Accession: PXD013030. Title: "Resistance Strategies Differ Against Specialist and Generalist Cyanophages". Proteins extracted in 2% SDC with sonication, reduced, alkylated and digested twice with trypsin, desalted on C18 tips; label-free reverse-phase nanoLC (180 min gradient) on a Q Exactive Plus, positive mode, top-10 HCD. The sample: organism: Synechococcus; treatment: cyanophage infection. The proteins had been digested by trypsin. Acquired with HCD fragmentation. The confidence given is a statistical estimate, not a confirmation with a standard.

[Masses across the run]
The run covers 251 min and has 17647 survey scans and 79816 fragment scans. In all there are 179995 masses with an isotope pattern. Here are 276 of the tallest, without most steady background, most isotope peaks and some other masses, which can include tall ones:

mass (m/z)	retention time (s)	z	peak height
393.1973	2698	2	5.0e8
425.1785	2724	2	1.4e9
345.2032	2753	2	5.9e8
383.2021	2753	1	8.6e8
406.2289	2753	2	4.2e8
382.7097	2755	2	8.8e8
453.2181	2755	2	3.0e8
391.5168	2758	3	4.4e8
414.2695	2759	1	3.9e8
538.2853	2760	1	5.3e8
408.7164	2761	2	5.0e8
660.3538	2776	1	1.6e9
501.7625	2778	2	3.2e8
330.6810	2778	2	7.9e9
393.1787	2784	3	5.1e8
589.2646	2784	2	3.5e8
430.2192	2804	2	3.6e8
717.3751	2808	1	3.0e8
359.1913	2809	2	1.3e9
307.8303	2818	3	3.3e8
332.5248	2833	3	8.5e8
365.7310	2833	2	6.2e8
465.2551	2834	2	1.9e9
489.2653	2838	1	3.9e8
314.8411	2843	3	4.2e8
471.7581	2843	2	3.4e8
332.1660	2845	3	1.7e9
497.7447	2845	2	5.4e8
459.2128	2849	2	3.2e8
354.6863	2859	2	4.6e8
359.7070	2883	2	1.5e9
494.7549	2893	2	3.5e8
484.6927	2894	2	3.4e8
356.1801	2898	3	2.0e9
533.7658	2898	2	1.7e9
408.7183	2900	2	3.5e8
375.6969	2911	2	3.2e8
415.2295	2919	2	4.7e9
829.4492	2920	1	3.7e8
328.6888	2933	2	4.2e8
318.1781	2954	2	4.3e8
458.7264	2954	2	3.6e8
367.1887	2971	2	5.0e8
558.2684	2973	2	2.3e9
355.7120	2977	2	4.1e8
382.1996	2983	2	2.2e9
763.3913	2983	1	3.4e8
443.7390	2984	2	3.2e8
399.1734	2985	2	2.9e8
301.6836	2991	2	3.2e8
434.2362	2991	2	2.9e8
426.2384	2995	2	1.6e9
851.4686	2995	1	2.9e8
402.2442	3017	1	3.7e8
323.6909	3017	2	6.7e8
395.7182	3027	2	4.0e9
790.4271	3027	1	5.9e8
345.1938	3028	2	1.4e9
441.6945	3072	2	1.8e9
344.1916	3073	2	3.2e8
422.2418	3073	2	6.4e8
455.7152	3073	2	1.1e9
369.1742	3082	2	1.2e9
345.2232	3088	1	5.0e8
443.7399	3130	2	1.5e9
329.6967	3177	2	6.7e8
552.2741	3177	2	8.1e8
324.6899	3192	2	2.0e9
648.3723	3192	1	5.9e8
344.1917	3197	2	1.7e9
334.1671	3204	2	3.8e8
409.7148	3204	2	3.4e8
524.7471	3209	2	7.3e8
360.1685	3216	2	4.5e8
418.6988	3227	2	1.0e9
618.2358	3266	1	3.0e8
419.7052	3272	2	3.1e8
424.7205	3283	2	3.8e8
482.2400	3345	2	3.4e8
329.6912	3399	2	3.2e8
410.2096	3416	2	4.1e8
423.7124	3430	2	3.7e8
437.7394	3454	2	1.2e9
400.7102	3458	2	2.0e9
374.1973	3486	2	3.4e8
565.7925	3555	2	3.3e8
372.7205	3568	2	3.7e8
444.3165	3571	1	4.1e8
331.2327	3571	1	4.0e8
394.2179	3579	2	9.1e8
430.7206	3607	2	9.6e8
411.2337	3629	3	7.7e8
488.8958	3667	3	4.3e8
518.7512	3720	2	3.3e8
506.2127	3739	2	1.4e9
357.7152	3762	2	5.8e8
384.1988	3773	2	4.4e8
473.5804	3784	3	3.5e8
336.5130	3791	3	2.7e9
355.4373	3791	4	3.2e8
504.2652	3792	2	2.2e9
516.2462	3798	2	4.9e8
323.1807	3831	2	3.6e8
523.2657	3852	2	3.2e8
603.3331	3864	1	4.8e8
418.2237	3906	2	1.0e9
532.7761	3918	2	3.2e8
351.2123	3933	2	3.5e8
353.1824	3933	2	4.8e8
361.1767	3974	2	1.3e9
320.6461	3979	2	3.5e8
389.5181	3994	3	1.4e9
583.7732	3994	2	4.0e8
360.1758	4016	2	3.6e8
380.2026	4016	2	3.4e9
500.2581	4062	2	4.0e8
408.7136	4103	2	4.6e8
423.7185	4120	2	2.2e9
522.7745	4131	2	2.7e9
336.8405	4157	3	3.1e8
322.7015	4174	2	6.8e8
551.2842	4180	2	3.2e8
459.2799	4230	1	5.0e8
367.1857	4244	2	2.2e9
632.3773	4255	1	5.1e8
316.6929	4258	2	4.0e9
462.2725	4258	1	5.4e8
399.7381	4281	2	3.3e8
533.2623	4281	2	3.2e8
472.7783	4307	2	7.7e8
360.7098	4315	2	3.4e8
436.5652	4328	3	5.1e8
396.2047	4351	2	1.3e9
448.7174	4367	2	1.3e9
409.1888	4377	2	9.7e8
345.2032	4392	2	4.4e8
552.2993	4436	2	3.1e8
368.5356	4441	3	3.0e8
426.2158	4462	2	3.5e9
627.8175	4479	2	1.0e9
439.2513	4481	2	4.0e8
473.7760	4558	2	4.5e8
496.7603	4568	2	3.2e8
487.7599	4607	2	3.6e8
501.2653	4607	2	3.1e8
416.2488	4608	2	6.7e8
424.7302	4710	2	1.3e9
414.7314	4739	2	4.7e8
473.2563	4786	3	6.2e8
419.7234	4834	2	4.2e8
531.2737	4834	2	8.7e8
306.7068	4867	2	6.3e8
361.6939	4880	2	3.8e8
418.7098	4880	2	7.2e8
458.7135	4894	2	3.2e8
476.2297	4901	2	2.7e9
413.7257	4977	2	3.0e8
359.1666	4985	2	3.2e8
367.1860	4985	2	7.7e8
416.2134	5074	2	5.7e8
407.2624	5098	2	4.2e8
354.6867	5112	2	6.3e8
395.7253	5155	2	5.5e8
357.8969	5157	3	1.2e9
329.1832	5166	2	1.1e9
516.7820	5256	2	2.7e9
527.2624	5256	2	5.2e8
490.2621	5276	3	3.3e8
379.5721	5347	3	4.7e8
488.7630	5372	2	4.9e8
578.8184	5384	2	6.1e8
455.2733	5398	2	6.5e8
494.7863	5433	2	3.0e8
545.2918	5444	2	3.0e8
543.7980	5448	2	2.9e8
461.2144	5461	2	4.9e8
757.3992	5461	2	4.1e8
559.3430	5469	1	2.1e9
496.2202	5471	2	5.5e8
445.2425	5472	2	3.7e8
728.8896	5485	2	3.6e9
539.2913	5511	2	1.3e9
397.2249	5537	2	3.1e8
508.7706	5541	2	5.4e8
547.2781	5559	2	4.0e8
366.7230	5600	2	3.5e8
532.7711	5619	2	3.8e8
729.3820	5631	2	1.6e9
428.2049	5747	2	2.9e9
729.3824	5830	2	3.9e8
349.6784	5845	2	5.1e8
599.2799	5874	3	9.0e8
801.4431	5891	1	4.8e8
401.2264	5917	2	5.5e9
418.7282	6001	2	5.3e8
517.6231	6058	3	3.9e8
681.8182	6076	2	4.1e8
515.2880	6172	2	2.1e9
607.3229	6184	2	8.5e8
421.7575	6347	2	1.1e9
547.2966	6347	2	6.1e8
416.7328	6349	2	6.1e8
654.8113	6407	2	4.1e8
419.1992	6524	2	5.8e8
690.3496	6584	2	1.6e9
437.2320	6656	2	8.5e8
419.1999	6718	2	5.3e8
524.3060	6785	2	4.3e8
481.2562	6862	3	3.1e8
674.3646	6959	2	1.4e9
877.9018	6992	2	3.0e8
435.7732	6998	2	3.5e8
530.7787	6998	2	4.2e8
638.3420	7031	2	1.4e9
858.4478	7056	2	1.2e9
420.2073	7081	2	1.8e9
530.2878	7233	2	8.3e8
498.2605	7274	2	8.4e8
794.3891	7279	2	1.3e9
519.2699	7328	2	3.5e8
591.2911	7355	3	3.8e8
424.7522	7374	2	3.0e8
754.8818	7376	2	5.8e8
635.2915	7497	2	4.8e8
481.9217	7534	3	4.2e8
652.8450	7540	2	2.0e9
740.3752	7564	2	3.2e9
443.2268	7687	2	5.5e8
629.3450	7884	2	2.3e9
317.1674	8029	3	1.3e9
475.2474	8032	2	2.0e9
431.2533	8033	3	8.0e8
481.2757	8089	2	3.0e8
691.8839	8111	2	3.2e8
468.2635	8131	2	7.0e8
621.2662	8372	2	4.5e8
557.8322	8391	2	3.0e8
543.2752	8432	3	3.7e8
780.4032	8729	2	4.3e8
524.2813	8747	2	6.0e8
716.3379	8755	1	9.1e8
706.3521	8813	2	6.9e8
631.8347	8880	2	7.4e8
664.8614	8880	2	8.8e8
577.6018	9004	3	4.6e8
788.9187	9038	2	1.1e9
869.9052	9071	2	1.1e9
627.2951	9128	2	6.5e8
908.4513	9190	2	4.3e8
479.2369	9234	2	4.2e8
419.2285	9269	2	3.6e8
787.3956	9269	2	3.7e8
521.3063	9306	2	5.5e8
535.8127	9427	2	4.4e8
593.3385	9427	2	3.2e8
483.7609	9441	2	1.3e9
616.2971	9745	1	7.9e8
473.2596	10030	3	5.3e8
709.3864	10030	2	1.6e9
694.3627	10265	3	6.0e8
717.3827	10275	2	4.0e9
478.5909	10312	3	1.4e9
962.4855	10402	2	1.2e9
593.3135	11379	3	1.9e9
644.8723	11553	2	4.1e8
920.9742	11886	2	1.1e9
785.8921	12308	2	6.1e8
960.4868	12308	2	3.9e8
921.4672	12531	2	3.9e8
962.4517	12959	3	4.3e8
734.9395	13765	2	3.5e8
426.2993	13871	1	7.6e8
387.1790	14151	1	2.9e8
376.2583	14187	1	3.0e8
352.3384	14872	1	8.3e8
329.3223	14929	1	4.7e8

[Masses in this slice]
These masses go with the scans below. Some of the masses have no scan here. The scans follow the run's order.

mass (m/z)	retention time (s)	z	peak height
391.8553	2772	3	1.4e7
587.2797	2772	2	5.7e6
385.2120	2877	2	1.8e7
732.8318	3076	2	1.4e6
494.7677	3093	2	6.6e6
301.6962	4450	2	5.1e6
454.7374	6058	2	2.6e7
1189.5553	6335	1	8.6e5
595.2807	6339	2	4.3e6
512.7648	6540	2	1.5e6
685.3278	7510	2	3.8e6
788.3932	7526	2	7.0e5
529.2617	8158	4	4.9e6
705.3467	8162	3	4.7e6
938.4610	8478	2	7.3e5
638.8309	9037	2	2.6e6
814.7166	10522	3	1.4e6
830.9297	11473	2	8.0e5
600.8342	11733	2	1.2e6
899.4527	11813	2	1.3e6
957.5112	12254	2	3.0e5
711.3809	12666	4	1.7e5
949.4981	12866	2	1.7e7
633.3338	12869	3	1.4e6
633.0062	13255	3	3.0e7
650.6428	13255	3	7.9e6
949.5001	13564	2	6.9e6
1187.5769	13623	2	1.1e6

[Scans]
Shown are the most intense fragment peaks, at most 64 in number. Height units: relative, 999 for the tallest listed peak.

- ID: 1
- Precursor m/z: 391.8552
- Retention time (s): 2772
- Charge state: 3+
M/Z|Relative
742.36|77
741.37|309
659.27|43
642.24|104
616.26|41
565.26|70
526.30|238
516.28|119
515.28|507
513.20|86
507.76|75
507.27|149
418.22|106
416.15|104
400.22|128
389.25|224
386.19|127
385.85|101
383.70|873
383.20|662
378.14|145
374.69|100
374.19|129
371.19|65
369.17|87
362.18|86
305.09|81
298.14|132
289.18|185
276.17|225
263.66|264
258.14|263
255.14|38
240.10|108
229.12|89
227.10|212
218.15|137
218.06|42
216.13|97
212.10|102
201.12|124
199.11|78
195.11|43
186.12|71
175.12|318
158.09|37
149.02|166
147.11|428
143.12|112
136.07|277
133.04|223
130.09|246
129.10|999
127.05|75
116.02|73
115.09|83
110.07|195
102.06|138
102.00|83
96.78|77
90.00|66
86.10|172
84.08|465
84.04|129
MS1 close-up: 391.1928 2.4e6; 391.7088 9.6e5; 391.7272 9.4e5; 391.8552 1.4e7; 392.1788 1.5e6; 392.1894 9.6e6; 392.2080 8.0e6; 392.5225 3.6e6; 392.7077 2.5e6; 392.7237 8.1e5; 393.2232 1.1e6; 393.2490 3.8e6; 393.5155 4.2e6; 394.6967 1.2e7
Leading candidate: C(cam)GSKPEPEAAK (secure, 99%)
Labelled peaks: 147.11 y_1+ | 218.15 y_2+ | 289.18 y_3+ | 418.22 y_4+ | 515.28 y_5+ | 258.14 y_5++ | 741.37 y_7+ | 371.19 y_7++ | 507.27 y_10++ | 218.06 b_2+ | 305.09 b_3+ | 659.27 b_6+ | 129.10 y_1-H2O+ | 130.09 y_1-NH3+ | 201.12 y_2-NH3+ | 400.22 y_4-H2O+ | 362.18 y_7-H2O++ | 416.15 b_4-NH3+ | 513.20 b_5-NH3+ | 642.24 b_6-NH3+ | 133.04 a_1+ | 385.85 parent-H2O+++ | 386.19 parent-NH3+++ | 298.14 internal-PEA | 369.17 internal-PEAA | 84.04 imm(E-H2O) | 84.08 imm(K-NH3) | 102.06 imm(E)

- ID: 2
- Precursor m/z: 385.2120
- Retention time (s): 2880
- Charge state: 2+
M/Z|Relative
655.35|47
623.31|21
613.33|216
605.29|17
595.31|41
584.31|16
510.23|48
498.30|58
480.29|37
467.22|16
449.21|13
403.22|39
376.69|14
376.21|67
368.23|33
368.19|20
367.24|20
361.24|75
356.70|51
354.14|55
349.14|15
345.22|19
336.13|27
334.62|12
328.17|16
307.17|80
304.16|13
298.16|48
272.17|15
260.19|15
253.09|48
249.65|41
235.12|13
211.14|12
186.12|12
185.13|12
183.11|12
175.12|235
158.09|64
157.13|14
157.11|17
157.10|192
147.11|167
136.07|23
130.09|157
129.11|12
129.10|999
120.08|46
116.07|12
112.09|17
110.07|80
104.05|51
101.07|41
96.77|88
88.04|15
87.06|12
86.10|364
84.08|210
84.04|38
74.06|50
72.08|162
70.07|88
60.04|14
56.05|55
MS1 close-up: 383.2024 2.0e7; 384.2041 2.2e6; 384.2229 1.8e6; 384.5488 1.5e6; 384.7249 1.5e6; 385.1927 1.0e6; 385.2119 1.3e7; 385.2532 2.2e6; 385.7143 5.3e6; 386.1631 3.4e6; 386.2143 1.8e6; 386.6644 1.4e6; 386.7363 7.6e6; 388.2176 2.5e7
Leading candidate: GVDHTLK (secure, 99%)
Labelled peaks: 147.11 y_1+ | 260.19 y_2+ | 361.24 y_3+ | 498.30 y_4+ | 249.65 y_4++ | 613.33 y_5+ | 307.17 y_5++ | 356.70 y_6++ | 157.10 b_2+ | 510.23 b_5+ | 623.31 b_6+ | 130.09 y_1-NH3+ | 480.29 y_4-H2O+ | 595.31 y_5-H2O+ | 298.16 y_5-H2O++ | 605.29 b_6-H2O+ | 129.10 a_2+ | 376.21 parent-H2O++ | 253.09 internal-DH | 354.14 internal-DHT | 467.22 internal-DHTL | 72.08 imm(V) | 74.06 imm(T) | 84.08 imm(K-NH3) | 86.10 imm(L/I) | 88.04 imm(D) | 110.07 imm(H)

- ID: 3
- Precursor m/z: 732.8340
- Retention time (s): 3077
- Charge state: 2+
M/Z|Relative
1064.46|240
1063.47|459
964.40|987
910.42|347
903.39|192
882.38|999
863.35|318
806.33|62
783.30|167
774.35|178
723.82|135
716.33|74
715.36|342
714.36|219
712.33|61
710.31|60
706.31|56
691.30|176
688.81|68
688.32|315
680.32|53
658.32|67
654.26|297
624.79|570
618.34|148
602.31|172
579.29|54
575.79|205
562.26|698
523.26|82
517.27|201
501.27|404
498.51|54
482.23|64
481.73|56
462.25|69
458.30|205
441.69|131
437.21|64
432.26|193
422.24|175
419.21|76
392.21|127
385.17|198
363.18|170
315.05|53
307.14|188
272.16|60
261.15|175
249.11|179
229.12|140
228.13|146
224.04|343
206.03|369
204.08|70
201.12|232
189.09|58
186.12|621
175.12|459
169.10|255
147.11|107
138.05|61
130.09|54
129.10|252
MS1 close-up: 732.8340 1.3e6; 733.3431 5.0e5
Leading candidate: SEK(cam)VTGDEPGTC(cam)K (favoured, 65%); (cam)-SEKVTGDEPGTC(cam)K (outside chance, 5%)
Labelled peaks (top candidate): 147.11 y_1+ | 307.14 y_2+ | 562.26 y_5+ | 691.30 y_6+ | 806.33 y_7+ | 863.35 y_8+ | 964.40 y_9+ | 1063.47 y_10+ | 624.79 y_11++ | 501.27 b_4+ | 602.31 b_5+ | 774.35 b_7+ | 903.39 b_8+ | 129.10 y_1-H2O+ | 130.09 y_1-NH3+ | 680.32 y_12-H2O++ | 385.17 b_3-NH3+ | 189.09 a_2+ | 723.82 parent-H2O++

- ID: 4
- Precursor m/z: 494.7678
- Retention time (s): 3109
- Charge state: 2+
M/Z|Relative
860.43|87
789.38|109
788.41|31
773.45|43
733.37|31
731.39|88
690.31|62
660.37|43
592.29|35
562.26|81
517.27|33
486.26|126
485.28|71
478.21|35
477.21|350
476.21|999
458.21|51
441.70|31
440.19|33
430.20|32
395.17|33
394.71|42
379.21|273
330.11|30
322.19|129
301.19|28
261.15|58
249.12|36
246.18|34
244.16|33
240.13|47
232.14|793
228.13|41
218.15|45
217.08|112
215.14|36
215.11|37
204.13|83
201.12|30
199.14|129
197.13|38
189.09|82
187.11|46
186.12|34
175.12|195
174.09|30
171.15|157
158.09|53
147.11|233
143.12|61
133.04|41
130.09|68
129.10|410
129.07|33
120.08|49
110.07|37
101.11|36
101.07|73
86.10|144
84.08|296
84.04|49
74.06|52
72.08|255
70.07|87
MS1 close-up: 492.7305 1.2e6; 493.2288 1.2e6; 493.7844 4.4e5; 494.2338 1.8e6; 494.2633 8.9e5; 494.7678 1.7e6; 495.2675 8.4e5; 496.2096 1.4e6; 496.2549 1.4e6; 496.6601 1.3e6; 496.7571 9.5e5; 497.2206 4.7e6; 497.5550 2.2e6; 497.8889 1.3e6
Leading candidate: KEIEEVGGK (secure, 99%)
Labelled peaks: 147.11 y_1+ | 204.13 y_2+ | 261.15 y_3+ | 731.39 y_7+ | 860.43 y_8+ | 129.10 y_1-H2O+ | 130.09 y_1-NH3+ | 186.12 y_2-H2O+ | 187.11 y_2-NH3+ | 240.13 b_2-H2O+ | 101.11 a_1+ | 486.26 parent-NH3++ | 72.08 imm(V) | 84.04 imm(E-H2O) | 84.08 imm(K-NH3) | 86.10 imm(L/I)

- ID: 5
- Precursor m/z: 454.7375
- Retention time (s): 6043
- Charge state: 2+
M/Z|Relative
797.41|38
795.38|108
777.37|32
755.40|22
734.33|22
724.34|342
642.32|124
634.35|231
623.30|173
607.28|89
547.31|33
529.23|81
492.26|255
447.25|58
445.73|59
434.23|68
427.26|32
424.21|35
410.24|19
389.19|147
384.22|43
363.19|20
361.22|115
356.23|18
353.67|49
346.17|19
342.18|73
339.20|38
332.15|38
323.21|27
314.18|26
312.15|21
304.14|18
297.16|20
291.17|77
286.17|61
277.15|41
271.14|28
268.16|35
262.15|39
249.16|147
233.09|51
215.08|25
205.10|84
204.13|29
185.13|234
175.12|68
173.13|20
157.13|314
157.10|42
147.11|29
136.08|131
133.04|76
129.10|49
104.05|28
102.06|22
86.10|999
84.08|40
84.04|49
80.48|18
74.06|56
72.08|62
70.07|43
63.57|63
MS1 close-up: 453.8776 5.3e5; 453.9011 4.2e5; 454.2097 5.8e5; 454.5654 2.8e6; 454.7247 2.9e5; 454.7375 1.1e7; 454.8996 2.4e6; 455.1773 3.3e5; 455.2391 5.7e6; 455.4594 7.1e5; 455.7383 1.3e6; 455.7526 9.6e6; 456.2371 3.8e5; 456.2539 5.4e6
Leading candidate: LATMMVSR (secure, 99%)
Labelled peaks: 175.12 y_1+ | 262.15 y_2+ | 361.22 y_3+ | 492.26 y_4+ | 623.30 y_5+ | 312.15 y_5++ | 724.34 y_6+ | 795.38 y_7+ | 185.13 b_2+ | 286.17 b_3+ | 353.67 y_6-H2O++ | 777.37 y_7-H2O+ | 389.19 y_7-H2O++ | 268.16 b_3-H2O+ | 157.13 a_2+ | 445.73 parent-H2O++ | 205.10 internal-TM-CO | 215.08 internal-TM-H2O | 233.09 internal-TM | 72.08 imm(V) | 74.06 imm(T) | 86.10 imm(L/I) | 104.05 imm(M)

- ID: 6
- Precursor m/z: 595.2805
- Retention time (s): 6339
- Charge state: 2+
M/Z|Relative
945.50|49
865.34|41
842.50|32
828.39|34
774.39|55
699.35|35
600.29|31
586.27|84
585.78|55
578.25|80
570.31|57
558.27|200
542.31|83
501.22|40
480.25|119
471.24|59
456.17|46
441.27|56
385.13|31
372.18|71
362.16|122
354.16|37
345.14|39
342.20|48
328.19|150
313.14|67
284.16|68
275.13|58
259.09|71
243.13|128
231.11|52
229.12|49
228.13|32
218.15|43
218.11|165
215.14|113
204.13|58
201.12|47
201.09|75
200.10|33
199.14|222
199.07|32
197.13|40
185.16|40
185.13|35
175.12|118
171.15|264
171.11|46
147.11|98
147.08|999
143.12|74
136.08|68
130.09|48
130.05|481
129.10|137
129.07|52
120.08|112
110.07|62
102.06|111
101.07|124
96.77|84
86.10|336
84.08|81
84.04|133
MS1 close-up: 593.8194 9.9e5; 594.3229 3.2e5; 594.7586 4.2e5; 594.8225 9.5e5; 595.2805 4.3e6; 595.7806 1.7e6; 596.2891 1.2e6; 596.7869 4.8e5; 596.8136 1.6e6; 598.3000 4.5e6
Leading candidate: VVELEEESGAQ (secure, 99%)
Labelled peaks: 147.08 y_1+ | 218.11 y_2+ | 275.13 y_3+ | 362.16 y_4+ | 199.14 b_2+ | 328.19 b_3+ | 441.27 b_4+ | 570.31 b_5+ | 699.35 b_6+ | 129.07 y_1-H2O+ | 130.05 y_1-NH3+ | 200.10 y_2-H2O+ | 201.09 y_2-NH3+ | 345.14 y_4-NH3+ | 171.15 a_2+ | 586.27 parent-H2O++ | 201.12 internal-VE-CO | 215.14 internal-EL-CO | 229.12 internal-VE | 243.13 internal-EL | 259.09 internal-EE | 342.20 internal-VEL | 354.16 internal-ELE-H2O | 372.18 internal-ELE | 471.24 internal-VELE | 501.22 internal-ELEE | 84.04 imm(E-H2O) | 86.10 imm(L/I) | 101.07 imm(Q) | 102.06 imm(E)

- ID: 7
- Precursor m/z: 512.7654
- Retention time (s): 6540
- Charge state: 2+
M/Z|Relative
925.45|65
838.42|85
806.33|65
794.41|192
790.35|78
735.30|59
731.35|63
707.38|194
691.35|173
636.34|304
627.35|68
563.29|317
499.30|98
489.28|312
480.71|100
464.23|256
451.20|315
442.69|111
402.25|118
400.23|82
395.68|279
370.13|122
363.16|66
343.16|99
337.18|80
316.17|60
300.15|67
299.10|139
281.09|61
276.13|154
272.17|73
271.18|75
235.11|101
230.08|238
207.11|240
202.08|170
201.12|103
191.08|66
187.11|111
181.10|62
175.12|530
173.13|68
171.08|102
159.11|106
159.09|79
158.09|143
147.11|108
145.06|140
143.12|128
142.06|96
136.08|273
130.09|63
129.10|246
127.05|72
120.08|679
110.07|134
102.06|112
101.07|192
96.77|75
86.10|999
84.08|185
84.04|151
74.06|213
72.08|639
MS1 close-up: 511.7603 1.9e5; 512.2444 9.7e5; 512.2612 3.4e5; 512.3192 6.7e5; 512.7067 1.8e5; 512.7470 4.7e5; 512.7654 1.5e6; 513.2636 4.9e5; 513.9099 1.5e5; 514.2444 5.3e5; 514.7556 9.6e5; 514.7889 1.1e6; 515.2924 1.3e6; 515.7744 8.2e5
Leading candidate: VSFQVAM(ox)AR (secure, 99%)
Labelled peaks: 175.12 y_1+ | 464.23 y_4+ | 563.29 y_5+ | 691.35 y_6+ | 838.42 y_7+ | 925.45 y_8+ | 187.11 b_2+ | 158.09 y_1-NH3+ | 400.23 y_4-CH4SO+ | 499.30 y_5-CH4SO+ | 627.35 y_6-CH4SO+ | 316.17 b_3-H2O+ | 159.11 a_2+ | 363.16 internal-SFQ | 72.08 imm(V) | 84.04 imm(Q-NH3) | 101.07 imm(Q) | 120.08 imm(F)

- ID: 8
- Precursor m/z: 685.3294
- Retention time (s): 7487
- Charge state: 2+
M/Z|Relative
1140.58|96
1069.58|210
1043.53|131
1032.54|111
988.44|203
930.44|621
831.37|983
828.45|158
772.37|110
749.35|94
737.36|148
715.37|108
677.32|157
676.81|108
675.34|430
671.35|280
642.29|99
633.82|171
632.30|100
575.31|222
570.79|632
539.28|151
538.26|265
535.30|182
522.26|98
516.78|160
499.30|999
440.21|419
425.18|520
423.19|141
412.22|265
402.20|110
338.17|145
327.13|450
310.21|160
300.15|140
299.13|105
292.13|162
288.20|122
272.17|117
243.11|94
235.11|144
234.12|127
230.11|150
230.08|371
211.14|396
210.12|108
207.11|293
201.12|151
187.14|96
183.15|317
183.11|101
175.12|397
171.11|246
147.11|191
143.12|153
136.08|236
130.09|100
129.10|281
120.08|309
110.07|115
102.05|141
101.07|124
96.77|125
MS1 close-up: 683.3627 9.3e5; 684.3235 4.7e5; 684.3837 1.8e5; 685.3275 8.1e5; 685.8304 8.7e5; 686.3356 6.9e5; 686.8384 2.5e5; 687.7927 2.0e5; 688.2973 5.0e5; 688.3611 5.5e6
Leading candidate: DNPLVC(cam)GDPNIR (secure, 99%)
Labelled peaks: 175.12 y_1+ | 288.20 y_2+ | 499.30 y_4+ | 671.35 y_6+ | 831.37 y_7+ | 930.44 y_8+ | 1043.53 y_9+ | 1140.58 y_10+ | 570.79 y_10++ | 230.08 b_2+ | 327.13 b_3+ | 440.21 b_4+ | 539.28 b_5+ | 423.19 b_4-NH3+ | 522.26 b_5-NH3+ | 299.13 a_3+ | 412.22 a_4+ | 676.81 parent-NH3++ | 183.15 internal-PL-CO | 211.14 internal-PL | 310.21 internal-PLV | 642.29 internal-PLVC(cam)GD | 677.32 parent-NH3++ iso1

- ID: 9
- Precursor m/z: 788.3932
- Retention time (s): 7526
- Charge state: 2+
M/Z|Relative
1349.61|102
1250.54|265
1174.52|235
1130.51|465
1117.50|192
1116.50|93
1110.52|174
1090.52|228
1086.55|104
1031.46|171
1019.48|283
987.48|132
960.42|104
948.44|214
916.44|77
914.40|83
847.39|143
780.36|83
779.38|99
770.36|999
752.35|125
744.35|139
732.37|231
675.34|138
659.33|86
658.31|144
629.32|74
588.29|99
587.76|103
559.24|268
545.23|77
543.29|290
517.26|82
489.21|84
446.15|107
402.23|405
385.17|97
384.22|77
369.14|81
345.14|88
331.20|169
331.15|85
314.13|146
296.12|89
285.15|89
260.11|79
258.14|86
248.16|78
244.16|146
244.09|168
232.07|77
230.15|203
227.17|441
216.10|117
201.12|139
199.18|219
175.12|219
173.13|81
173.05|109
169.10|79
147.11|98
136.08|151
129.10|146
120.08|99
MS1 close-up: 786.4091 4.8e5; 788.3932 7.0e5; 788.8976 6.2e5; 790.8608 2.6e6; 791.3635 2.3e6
Leading candidate: ILVC(cam)AATDGPMAQTK (secure, 99%)
Labelled peaks: 147.11 y_1+ | 248.16 y_2+ | 675.34 y_6+ | 732.37 y_7+ | 847.39 y_8+ | 948.44 y_9+ | 1019.48 y_10+ | 1090.52 y_11+ | 1250.54 y_12+ | 1349.61 y_13+ | 227.17 b_2+ | 129.10 y_1-H2O+ | 230.15 y_2-H2O+ | 658.31 y_6-NH3+ | 199.18 a_2+ | 779.38 parent-H2O++ | 345.14 internal-ATDG

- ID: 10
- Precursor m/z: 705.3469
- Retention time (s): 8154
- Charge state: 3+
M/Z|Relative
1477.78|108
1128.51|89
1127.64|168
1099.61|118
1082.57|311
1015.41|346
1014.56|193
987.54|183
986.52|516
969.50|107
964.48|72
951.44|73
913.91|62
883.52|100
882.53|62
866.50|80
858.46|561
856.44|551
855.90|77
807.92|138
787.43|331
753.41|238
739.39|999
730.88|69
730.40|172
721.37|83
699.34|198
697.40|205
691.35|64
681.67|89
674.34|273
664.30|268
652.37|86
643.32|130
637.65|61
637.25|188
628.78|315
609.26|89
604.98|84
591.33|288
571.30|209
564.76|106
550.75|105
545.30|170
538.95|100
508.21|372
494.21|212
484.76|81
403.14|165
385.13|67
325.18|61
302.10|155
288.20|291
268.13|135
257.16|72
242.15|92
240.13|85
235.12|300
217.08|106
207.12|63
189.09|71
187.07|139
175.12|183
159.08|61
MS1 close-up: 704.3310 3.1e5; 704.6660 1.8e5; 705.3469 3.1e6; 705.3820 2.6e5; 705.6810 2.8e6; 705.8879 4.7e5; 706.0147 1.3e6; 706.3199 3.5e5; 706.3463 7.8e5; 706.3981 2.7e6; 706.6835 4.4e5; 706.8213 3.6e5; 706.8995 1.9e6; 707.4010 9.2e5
Leading candidate: ADDTPHPSGHIQALEQEIR (secure, 99%)
Labelled peaks: 175.12 y_1+ | 288.20 y_2+ | 545.30 y_4+ | 674.34 y_5+ | 787.43 y_6+ | 858.46 y_7+ | 986.52 y_8+ | 1099.61 y_9+ | 1477.78 y_13+ | 739.39 y_13++ | 807.92 y_14++ | 856.44 y_15++ | 604.98 y_16+++ | 964.48 y_17++ | 643.32 y_17+++ | 681.67 y_18+++ | 187.07 b_2+ | 302.10 b_3+ | 403.14 b_4+ | 637.25 b_6+ | 1015.41 b_10+ | 508.21 b_10++ | 1128.51 b_11+ | 564.76 b_11++ | 628.78 b_12++ | 664.30 b_13++ | 913.91 b_17++ | 969.50 y_8-NH3+ | 484.76 y_8-H2O++ | 730.88 y_13-NH3++ | 385.13 b_4-H2O+ | 159.08 a_2+ | 609.26 a_6+ | 699.34 parent-H2O+++ | 189.09 internal-DT-CO | 207.12 internal-PH-CO | 217.08 internal-DT | 235.12 internal-PH | 242.15 internal-IQ

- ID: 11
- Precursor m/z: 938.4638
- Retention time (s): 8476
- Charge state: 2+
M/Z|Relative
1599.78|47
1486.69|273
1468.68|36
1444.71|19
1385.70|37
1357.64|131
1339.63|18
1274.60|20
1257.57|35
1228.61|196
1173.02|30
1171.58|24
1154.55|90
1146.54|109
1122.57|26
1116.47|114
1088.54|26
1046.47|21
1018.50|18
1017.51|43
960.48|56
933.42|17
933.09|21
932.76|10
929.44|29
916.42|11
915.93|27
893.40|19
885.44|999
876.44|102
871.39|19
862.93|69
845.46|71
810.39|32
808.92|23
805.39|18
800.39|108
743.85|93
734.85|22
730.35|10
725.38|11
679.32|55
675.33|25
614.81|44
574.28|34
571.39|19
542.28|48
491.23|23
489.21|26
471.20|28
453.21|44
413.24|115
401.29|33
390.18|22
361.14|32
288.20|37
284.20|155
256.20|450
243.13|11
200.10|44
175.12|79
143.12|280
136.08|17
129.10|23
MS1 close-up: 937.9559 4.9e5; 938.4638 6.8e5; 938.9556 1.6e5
Leading candidate: none found

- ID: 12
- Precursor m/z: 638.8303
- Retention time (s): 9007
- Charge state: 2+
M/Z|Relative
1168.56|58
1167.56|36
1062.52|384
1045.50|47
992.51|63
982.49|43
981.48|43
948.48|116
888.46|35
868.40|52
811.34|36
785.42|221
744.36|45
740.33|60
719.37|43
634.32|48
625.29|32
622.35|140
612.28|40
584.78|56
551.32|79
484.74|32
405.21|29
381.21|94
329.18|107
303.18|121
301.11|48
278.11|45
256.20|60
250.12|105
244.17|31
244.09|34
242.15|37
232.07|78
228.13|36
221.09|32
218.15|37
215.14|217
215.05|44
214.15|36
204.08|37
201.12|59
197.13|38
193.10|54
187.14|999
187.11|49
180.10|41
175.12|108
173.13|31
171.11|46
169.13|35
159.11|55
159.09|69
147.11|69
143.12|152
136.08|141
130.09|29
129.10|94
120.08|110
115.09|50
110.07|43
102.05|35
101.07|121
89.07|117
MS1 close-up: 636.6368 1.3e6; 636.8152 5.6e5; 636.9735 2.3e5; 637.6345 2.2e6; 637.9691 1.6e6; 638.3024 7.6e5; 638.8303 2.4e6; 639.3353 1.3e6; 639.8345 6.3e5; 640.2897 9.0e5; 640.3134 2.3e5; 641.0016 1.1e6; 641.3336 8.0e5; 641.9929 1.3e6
Leading candidate: TINYYAGLYAK (secure, 99%)
Labelled peaks: 147.11 y_1+ | 218.15 y_2+ | 381.21 y_3+ | 551.32 y_5+ | 622.35 y_6+ | 785.42 y_7+ | 948.48 y_8+ | 1062.52 y_9+ | 215.14 b_2+ | 329.18 b_3+ | 129.10 y_1-H2O+ | 130.09 y_1-NH3+ | 201.12 y_2-NH3+ | 1045.50 y_9-NH3+ | 197.13 b_2-H2O+ | 187.14 a_2+ | 143.12 internal-GL-CO | 171.11 internal-GL | 228.13 internal-IN | 242.15 internal-AGL | 250.12 internal-NY-CO | 278.11 internal-NY | 405.21 internal-YAGL | 136.08 imm(Y)

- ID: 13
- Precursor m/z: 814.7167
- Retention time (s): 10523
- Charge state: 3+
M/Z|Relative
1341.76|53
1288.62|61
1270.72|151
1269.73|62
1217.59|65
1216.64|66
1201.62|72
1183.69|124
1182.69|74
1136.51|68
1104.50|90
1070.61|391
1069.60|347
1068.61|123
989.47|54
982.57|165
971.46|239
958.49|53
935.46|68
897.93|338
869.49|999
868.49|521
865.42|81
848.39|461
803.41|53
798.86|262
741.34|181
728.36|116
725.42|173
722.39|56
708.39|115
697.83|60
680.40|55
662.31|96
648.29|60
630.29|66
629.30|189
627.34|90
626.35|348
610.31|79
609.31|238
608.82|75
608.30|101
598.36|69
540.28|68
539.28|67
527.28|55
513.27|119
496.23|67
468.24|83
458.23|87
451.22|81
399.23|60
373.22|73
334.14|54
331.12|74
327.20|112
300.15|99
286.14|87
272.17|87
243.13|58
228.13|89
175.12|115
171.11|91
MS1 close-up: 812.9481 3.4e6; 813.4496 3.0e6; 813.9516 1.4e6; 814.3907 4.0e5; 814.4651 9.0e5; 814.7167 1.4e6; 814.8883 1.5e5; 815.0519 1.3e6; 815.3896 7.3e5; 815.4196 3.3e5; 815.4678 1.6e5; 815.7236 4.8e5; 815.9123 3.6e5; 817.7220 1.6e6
Leading candidate: GLSDQFVVDSAGTGGWHVGNPADR (secure, 99%)
Labelled peaks: 175.12 y_1+ | 458.23 y_4+ | 629.30 y_6+ | 728.36 y_7+ | 865.42 y_8+ | 662.31 y_13++ | 697.83 y_14++ | 741.34 y_15++ | 798.86 y_16++ | 848.39 y_17++ | 897.93 y_18++ | 971.46 y_19++ | 1136.51 y_22++ | 171.11 b_2+ | 648.29 b_6+ | 630.29 b_6-H2O+ | 331.12 internal-SDQ

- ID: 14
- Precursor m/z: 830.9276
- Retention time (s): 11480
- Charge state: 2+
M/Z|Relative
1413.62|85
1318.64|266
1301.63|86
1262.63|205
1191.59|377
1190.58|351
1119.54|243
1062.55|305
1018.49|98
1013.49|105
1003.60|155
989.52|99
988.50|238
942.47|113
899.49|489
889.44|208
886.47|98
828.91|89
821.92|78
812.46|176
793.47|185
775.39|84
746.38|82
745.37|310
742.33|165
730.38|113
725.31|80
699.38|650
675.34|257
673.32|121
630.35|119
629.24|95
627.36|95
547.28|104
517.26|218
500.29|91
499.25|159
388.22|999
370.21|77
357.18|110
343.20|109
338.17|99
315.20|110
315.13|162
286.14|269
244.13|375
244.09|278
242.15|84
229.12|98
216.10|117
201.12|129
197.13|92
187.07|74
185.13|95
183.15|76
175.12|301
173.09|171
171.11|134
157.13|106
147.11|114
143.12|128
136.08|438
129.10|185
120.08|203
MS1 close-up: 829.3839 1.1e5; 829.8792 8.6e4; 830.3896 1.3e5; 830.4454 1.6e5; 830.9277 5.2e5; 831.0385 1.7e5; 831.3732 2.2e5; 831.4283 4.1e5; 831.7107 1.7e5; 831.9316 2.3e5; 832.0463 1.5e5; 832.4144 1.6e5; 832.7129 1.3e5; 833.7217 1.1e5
Leading candidate: TAAVQAMVNDLGLSDR (probable, 90%)
Labelled peaks: 175.12 y_1+ | 547.28 y_5+ | 775.39 y_7+ | 889.44 y_8+ | 988.50 y_9+ | 1119.54 y_10+ | 1190.58 y_11+ | 1318.64 y_12+ | 173.09 b_2+ | 244.13 b_3+ | 343.20 b_4+ | 673.32 b_7+ | 315.20 a_4+ | 821.92 parent-H2O++ | 242.15 internal-AAV | 286.14 internal-DLG | 370.21 internal-AAVQ | 1191.59 y_11+ iso1

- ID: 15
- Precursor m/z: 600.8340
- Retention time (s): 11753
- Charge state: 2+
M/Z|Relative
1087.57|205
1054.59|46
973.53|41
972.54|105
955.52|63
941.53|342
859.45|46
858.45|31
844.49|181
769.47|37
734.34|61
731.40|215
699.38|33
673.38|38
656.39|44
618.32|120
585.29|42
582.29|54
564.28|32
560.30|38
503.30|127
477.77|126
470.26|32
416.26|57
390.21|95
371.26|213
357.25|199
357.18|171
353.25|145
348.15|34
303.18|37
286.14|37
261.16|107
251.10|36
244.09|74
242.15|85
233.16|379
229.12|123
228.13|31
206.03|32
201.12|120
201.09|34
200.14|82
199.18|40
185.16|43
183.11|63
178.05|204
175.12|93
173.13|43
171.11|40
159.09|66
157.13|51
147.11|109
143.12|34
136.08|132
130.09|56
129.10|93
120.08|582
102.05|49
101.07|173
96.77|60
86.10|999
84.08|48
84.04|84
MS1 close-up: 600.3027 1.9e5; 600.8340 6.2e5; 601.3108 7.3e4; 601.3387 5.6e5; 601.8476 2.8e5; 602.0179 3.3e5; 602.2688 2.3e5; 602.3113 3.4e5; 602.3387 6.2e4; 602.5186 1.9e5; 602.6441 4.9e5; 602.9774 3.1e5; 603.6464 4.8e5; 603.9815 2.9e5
Leading candidate: IDQLLDLGWK (secure, 99%)
Labelled peaks: 147.11 y_1+ | 390.21 y_3+ | 503.30 y_4+ | 618.32 y_5+ | 731.40 y_6+ | 844.49 y_7+ | 972.54 y_8+ | 1087.57 y_9+ | 229.12 b_2+ | 357.18 b_3+ | 470.26 b_4+ | 129.10 y_1-H2O+ | 130.09 y_1-NH3+ | 955.52 y_8-NH3+ | 477.77 y_8-H2O++ | 201.12 a_2+ | 143.12 internal-LG-CO | 171.11 internal-LG | 242.15 internal-QL | 244.09 internal-DQ | 84.04 imm(Q-NH3) | 84.08 imm(K-NH3) | 86.10 imm(L/I) | 101.07 imm(Q) | 159.09 imm(W)

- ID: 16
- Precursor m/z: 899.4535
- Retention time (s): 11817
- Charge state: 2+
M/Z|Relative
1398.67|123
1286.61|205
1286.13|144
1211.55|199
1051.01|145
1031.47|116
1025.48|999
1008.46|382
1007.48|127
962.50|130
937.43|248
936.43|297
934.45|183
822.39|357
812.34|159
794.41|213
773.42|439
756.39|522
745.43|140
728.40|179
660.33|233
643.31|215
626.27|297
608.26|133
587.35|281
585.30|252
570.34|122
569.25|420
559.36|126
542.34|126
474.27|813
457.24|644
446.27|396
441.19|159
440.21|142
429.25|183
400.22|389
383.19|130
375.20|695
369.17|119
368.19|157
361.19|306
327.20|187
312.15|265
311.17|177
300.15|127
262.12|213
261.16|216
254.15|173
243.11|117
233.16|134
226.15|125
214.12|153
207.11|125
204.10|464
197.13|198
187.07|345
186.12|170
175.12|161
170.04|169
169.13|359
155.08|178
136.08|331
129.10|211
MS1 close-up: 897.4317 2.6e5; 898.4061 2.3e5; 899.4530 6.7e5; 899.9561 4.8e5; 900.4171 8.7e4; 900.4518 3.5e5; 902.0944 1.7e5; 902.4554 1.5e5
Leading candidate: IFNVLGEPVDEQGPVNA (secure, 99%)
Labelled peaks: 204.10 y_2+ | 400.22 y_4+ | 457.24 y_5+ | 585.30 y_6+ | 1025.48 y_10+ | 1211.55 y_12+ | 261.16 b_2+ | 375.20 b_3+ | 474.27 b_4+ | 587.35 b_5+ | 773.42 b_7+ | 1398.67 b_13+ | 187.07 y_2-NH3+ | 383.19 y_4-NH3+ | 440.21 y_5-NH3+ | 812.34 y_8-NH3+ | 1007.48 y_10-H2O+ | 1008.46 y_10-NH3+ | 756.39 b_7-NH3+ | 233.16 a_2+ | 446.27 a_4+ | 155.08 internal-GP | 169.13 internal-PV-CO | 186.12 internal-NV-CO | 197.13 internal-PV | 214.12 internal-NV | 254.15 internal-GPV | 262.12 internal-FN | 300.15 internal-LGE | 311.17 internal-PVN | 312.15 internal-PVD | 327.20 internal-NVL | 361.19 internal-FNV | 368.19 internal-GPVN | 441.19 internal-EPVD | 569.25 internal-PVDEQ | 626.27 internal-PVDEQG

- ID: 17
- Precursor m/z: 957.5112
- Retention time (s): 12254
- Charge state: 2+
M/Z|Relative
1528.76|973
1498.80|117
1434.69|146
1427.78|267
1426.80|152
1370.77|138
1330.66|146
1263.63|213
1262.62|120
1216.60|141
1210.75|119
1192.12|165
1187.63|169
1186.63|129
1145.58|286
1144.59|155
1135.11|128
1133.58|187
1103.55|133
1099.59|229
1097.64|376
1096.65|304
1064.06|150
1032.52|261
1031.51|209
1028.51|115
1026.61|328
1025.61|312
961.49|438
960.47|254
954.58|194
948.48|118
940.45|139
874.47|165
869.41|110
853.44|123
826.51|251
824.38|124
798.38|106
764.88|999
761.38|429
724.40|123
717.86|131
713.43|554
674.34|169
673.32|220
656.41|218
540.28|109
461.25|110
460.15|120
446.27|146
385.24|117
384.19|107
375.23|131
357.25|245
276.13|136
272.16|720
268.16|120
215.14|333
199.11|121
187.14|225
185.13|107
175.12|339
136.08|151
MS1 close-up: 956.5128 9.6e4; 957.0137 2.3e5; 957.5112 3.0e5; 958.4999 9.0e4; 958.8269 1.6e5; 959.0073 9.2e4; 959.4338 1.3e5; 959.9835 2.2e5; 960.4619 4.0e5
Leading candidate: ATIEAGC(cam)LAAQLGPIASIR picked at isotope +2 (favoured, 70%); ATIEAGC(cam)LAAQ(deam)LGPIASIR picked at isotope +1 (outside chance, 15%)
Labelled peaks (top candidate): 175.12 y_1+ | 375.23 y_3+ | 446.27 y_4+ | 656.41 y_6+ | 713.43 y_7+ | 826.51 y_8+ | 954.58 y_9+ | 1025.61 y_10+ | 1096.65 y_11+ | 268.16 b_3-H2O+ | 798.38 b_8-H2O+ | 869.41 b_9-H2O+ | 940.45 b_10-H2O+ | 272.16 internal-IAS | 385.24 internal-IASI | 1026.61 y_10+ iso1 | 1097.64 y_11+ iso1

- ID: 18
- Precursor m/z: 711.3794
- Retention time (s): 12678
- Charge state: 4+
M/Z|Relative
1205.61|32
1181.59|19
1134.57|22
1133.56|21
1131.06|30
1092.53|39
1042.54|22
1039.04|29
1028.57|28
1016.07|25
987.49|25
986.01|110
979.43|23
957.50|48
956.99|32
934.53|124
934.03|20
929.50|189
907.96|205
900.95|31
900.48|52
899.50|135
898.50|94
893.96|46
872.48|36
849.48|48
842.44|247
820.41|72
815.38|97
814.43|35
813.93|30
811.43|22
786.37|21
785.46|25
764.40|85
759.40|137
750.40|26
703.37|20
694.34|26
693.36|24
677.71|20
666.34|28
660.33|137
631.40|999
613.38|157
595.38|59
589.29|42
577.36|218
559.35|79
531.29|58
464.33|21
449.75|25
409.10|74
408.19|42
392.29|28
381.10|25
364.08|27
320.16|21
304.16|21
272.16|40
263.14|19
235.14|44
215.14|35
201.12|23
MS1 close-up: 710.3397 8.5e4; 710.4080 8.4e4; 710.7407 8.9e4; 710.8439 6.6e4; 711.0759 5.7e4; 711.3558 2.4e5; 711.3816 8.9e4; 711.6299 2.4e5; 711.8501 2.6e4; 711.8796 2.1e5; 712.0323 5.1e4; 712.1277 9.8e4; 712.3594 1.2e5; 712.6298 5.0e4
Leading candidate: RDDGTLQPIHPTPVVGMVGLVENIER (secure, 99%)
Labelled peaks: 304.16 y_2+ | 531.29 y_4+ | 660.33 y_5+ | 759.40 y_6+ | 872.48 y_7+ | 929.50 y_8+ | 1028.57 y_9+ | 786.37 b_7+ | 1133.56 b_10+ | 666.34 b_12++ | 764.40 b_14++ | 813.93 b_15++ | 842.44 b_16++ | 907.96 b_17++ | 957.50 b_18++ | 986.01 b_19++ | 1042.54 b_20++ | 272.16 internal-GTL | 814.43 b_15++ iso1 | 1134.57 b_10+ iso1

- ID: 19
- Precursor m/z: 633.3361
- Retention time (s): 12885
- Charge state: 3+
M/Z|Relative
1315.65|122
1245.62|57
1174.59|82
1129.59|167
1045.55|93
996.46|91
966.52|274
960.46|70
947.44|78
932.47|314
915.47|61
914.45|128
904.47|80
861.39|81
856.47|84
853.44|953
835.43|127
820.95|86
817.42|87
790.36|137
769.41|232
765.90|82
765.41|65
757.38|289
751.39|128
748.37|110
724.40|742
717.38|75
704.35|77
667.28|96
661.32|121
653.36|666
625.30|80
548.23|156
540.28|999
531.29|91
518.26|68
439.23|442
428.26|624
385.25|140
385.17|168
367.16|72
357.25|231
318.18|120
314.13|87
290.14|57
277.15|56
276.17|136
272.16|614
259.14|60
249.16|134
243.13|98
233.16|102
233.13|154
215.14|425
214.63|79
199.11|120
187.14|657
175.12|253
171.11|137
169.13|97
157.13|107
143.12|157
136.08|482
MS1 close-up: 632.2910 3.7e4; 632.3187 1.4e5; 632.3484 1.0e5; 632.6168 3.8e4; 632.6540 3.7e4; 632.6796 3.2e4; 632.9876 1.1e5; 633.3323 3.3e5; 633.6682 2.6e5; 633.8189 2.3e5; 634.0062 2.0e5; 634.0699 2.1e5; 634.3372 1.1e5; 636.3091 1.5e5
Leading candidate: TLGLPTN(deam)AYIEALTYTR (probable, 95%)
Labelled peaks: 175.12 y_1+ | 276.17 y_2+ | 439.23 y_3+ | 540.28 y_4+ | 653.36 y_5+ | 724.40 y_6+ | 853.44 y_7+ | 966.52 y_8+ | 1129.59 y_9+ | 1315.65 y_11+ | 757.38 y_13++ | 215.14 b_2+ | 272.16 b_3+ | 385.25 b_4+ | 769.41 b_8+ | 932.47 b_9+ | 1045.55 b_10+ | 1174.59 b_11+ | 1245.62 b_12+ | 259.14 y_2-NH3+ | 318.18 y_5-H2O++ | 835.43 y_7-H2O+ | 748.37 y_13-H2O++ | 751.39 b_8-H2O+ | 914.45 b_9-H2O+ | 187.14 a_2+ | 357.25 a_4+ | 904.47 a_9+ | 143.12 internal-LG-CO | 171.11 internal-LG | 199.11 internal-PT | 243.13 internal-IE | 249.16 internal-YI-CO | 277.15 internal-YI | 314.13 internal-PTN(deam) | 385.17 internal-PTN(deam)A | 548.23 internal-PTN(deam)AY | 661.32 internal-PTN(deam)AYI | 136.08 imm(Y)

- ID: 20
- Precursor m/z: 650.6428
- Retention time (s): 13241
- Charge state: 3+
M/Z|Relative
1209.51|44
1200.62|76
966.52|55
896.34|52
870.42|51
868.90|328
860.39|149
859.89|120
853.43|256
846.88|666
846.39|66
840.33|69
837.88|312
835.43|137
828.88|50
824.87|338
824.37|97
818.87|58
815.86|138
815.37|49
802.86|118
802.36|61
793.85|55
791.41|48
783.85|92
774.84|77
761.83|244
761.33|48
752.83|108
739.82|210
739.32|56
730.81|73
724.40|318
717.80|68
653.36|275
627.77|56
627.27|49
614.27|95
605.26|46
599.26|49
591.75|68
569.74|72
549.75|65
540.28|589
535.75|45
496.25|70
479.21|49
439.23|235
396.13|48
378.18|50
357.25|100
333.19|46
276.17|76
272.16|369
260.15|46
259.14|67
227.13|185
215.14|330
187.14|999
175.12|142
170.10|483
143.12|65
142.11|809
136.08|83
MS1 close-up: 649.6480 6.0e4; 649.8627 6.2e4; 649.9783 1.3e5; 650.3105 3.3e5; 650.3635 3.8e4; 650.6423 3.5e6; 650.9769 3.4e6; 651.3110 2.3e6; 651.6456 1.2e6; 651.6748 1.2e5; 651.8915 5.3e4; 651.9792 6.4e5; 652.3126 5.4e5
Leading candidate: unknown

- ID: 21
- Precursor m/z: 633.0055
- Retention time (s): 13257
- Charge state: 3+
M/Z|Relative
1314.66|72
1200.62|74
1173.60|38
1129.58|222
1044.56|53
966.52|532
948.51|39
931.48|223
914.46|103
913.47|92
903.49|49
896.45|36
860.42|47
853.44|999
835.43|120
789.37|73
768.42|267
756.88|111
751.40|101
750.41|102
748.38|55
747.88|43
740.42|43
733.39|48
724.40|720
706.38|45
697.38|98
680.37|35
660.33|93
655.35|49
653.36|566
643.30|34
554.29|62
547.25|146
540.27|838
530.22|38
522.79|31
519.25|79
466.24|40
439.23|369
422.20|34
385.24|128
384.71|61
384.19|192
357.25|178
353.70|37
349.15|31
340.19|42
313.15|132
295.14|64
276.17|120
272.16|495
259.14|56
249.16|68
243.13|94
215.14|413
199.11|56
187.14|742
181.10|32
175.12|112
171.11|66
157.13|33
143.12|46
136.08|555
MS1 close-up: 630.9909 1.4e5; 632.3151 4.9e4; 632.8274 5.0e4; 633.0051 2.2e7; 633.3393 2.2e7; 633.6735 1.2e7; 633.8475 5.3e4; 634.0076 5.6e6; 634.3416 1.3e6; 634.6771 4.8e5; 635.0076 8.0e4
Relative to scan 19, this peptide measures about 0.99 Da lighter. Recurring here: scan 19's y_2+, y_3+, y_4+, y_5+, y_6+, y_7+, y_8+ and y_9+. Shifted by that mass: scan 19's b_8+ to 768.42, b_9+ to 931.48, b_10+ to 1044.56, b_11+ to 1173.60, y_11+ to 1314.66.
Leading candidate: TLGLPTNAYIEALTYTR (secure, 99%)
Labelled peaks: 175.12 y_1+ | 276.17 y_2+ | 439.23 y_3+ | 540.27 y_4+ | 653.36 y_5+ | 724.40 y_6+ | 853.44 y_7+ | 966.52 y_8+ | 1129.58 y_9+ | 1200.62 y_10+ | 1314.66 y_11+ | 756.88 y_13++ | 215.14 b_2+ | 272.16 b_3+ | 385.24 b_4+ | 697.38 b_7+ | 768.42 b_8+ | 931.48 b_9+ | 1044.56 b_10+ | 1173.60 b_11+ | 259.14 y_2-NH3+ | 422.20 y_3-NH3+ | 706.38 y_6-H2O+ | 353.70 y_6-H2O++ | 835.43 y_7-H2O+ | 948.51 y_8-H2O+ | 747.88 y_13-H2O++ | 748.38 y_13-NH3++ | 750.41 b_8-H2O+ | 751.40 b_8-NH3+ | 913.47 b_9-H2O+ | 914.46 b_9-NH3+ | 187.14 a_2+ | 357.25 a_4+ | 740.42 a_8+ | 903.49 a_9+ | 143.12 internal-LG-CO | 171.11 internal-LG | 181.10 internal-PT-H2O | 199.11 internal-PT | 243.13 internal-IE | 295.14 internal-PTN-H2O | 313.15 internal-PTN | 349.15 internal-NAY | 384.19 internal-PTNA | 547.25 internal-PTNAY | 660.33 internal-PTNAYI | 136.08 imm(Y)

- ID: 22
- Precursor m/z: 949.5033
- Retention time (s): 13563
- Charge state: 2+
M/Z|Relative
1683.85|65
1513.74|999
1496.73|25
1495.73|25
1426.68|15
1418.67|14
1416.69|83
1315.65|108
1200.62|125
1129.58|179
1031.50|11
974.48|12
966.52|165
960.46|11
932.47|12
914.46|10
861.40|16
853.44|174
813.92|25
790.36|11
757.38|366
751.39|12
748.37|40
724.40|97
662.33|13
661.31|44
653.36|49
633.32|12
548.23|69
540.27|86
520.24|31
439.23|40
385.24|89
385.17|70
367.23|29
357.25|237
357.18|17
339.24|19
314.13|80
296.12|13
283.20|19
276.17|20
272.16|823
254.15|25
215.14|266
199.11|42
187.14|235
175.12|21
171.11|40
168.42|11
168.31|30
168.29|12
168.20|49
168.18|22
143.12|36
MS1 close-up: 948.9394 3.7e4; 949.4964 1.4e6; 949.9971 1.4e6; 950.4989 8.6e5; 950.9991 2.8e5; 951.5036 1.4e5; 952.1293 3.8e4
The same neutral mass as scan 19, at another charge, but 11 min later. The peaks in common include that scan's y_4+, y_5+, y_6+, y_7+, y_8+, y_9+, y_11+ and y_13++.
Leading candidate: TLGLPTN(deam)AYIEALTYTR (secure, 99%)
Labelled peaks: 175.12 y_1+ | 276.17 y_2+ | 439.23 y_3+ | 540.27 y_4+ | 653.36 y_5+ | 724.40 y_6+ | 853.44 y_7+ | 966.52 y_8+ | 1129.58 y_9+ | 1200.62 y_10+ | 1315.65 y_11+ | 1416.69 y_12+ | 1513.74 y_13+ | 757.38 y_13++ | 813.92 y_14++ | 1683.85 y_15+ | 215.14 b_2+ | 272.16 b_3+ | 385.24 b_4+ | 932.47 b_9+ | 1495.73 y_13-H2O+ | 748.37 y_13-H2O++ | 254.15 b_3-H2O+ | 367.23 b_4-H2O+ | 751.39 b_8-H2O+ | 914.46 b_9-H2O+ | 187.14 a_2+ | 357.25 a_4+ | 143.12 internal-LG-CO | 171.11 internal-LG | 199.11 internal-PT | 296.12 internal-PTN(deam)-H2O | 314.13 internal-PTN(deam) | 385.17 internal-PTN(deam)A | 548.23 internal-PTN(deam)AY | 661.31 internal-PTN(deam)AYI | 1496.73 y_13-H2O+ iso1

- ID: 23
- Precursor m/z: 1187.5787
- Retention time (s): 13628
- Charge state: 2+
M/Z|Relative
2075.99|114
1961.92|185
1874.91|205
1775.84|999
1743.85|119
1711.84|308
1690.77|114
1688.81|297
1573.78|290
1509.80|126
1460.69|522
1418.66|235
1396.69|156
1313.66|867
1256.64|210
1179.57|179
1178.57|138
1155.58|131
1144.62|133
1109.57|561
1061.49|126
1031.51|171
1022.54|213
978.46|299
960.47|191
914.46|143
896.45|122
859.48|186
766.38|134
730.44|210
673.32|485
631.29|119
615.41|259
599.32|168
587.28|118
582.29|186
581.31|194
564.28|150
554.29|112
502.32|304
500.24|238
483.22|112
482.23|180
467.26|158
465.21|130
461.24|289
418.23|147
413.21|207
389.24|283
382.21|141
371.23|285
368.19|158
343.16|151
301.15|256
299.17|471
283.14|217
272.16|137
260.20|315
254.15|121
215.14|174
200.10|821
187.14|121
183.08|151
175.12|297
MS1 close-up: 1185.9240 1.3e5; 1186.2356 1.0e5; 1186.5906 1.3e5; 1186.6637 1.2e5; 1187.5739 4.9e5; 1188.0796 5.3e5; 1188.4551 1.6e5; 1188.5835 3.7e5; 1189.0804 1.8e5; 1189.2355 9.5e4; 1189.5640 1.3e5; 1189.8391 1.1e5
Leading candidate: AQVNSVSDLM(ox)GFSYEDLLEIK (secure, 99%)
Labelled peaks: 260.20 y_2+ | 389.24 y_3+ | 502.32 y_4+ | 615.41 y_5+ | 730.44 y_6+ | 859.48 y_7+ | 1022.54 y_8+ | 1109.57 y_9+ | 1256.64 y_10+ | 1313.66 y_11+ | 1460.69 y_12+ | 1573.78 y_13+ | 1688.81 y_14+ | 1775.84 y_15+ | 1874.91 y_16+ | 1961.92 y_17+ | 2075.99 y_18+ | 200.10 b_2+ | 299.17 b_3+ | 413.21 b_4+ | 500.24 b_5+ | 599.32 b_6+ | 914.46 b_9+ | 1061.49 b_10+ | 371.23 y_3-H2O+ | 1396.69 y_12-CH4SO+ | 1711.84 y_15-CH4SO+ | 183.08 b_2-NH3+ | 482.23 b_5-H2O+ | 483.22 b_5-NH3+ | 581.31 b_6-H2O+ | 582.29 b_6-NH3+ | 896.45 b_9-H2O+ | 1155.58 parent-CH4SO++ | 1178.57 parent-H2O++ | 283.14 internal-VNS-H2O | 301.15 internal-VNS | 465.21 internal-LM(ox)GF

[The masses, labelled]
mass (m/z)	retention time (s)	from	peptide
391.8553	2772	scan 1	C(cam)GSKPEPEAAK
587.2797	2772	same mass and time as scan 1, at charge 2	C(cam)GSKPEPEAAK
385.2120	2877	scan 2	GVDHTLK
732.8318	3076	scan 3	SEK(cam)VTGDEPGTC(cam)K (uncertain)
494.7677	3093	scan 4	KEIEEVGGK
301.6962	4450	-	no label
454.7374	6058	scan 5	LATMMVSR
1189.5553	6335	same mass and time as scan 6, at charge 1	VVELEEESGAQ
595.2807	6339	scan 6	VVELEEESGAQ
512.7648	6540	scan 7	VSFQVAM(ox)AR
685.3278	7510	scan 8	DNPLVC(cam)GDPNIR
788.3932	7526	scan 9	ILVC(cam)AATDGPMAQTK
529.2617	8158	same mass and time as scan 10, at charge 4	ADDTPHPSGHIQALEQEIR
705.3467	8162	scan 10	ADDTPHPSGHIQALEQEIR
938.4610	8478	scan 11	no label
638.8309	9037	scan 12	TINYYAGLYAK
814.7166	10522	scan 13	GLSDQFVVDSAGTGGWHVGNPADR
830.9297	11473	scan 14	TAAVQAMVNDLGLSDR
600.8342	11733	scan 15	IDQLLDLGWK
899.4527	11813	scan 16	IFNVLGEPVDEQGPVNA
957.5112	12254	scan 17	ATIEAGC(cam)LAAQLGPIASIR picked at isotope +2 (uncertain)
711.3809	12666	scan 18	RDDGTLQPIHPTPVVGMVGLVENIER
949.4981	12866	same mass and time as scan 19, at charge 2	TLGLPTN(deam)AYIEALTYTR
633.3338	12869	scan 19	TLGLPTN(deam)AYIEALTYTR
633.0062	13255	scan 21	TLGLPTNAYIEALTYTR
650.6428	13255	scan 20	no label
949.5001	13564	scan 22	TLGLPTN(deam)AYIEALTYTR
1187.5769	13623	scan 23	AQVNSVSDLM(ox)GFSYEDLLEIK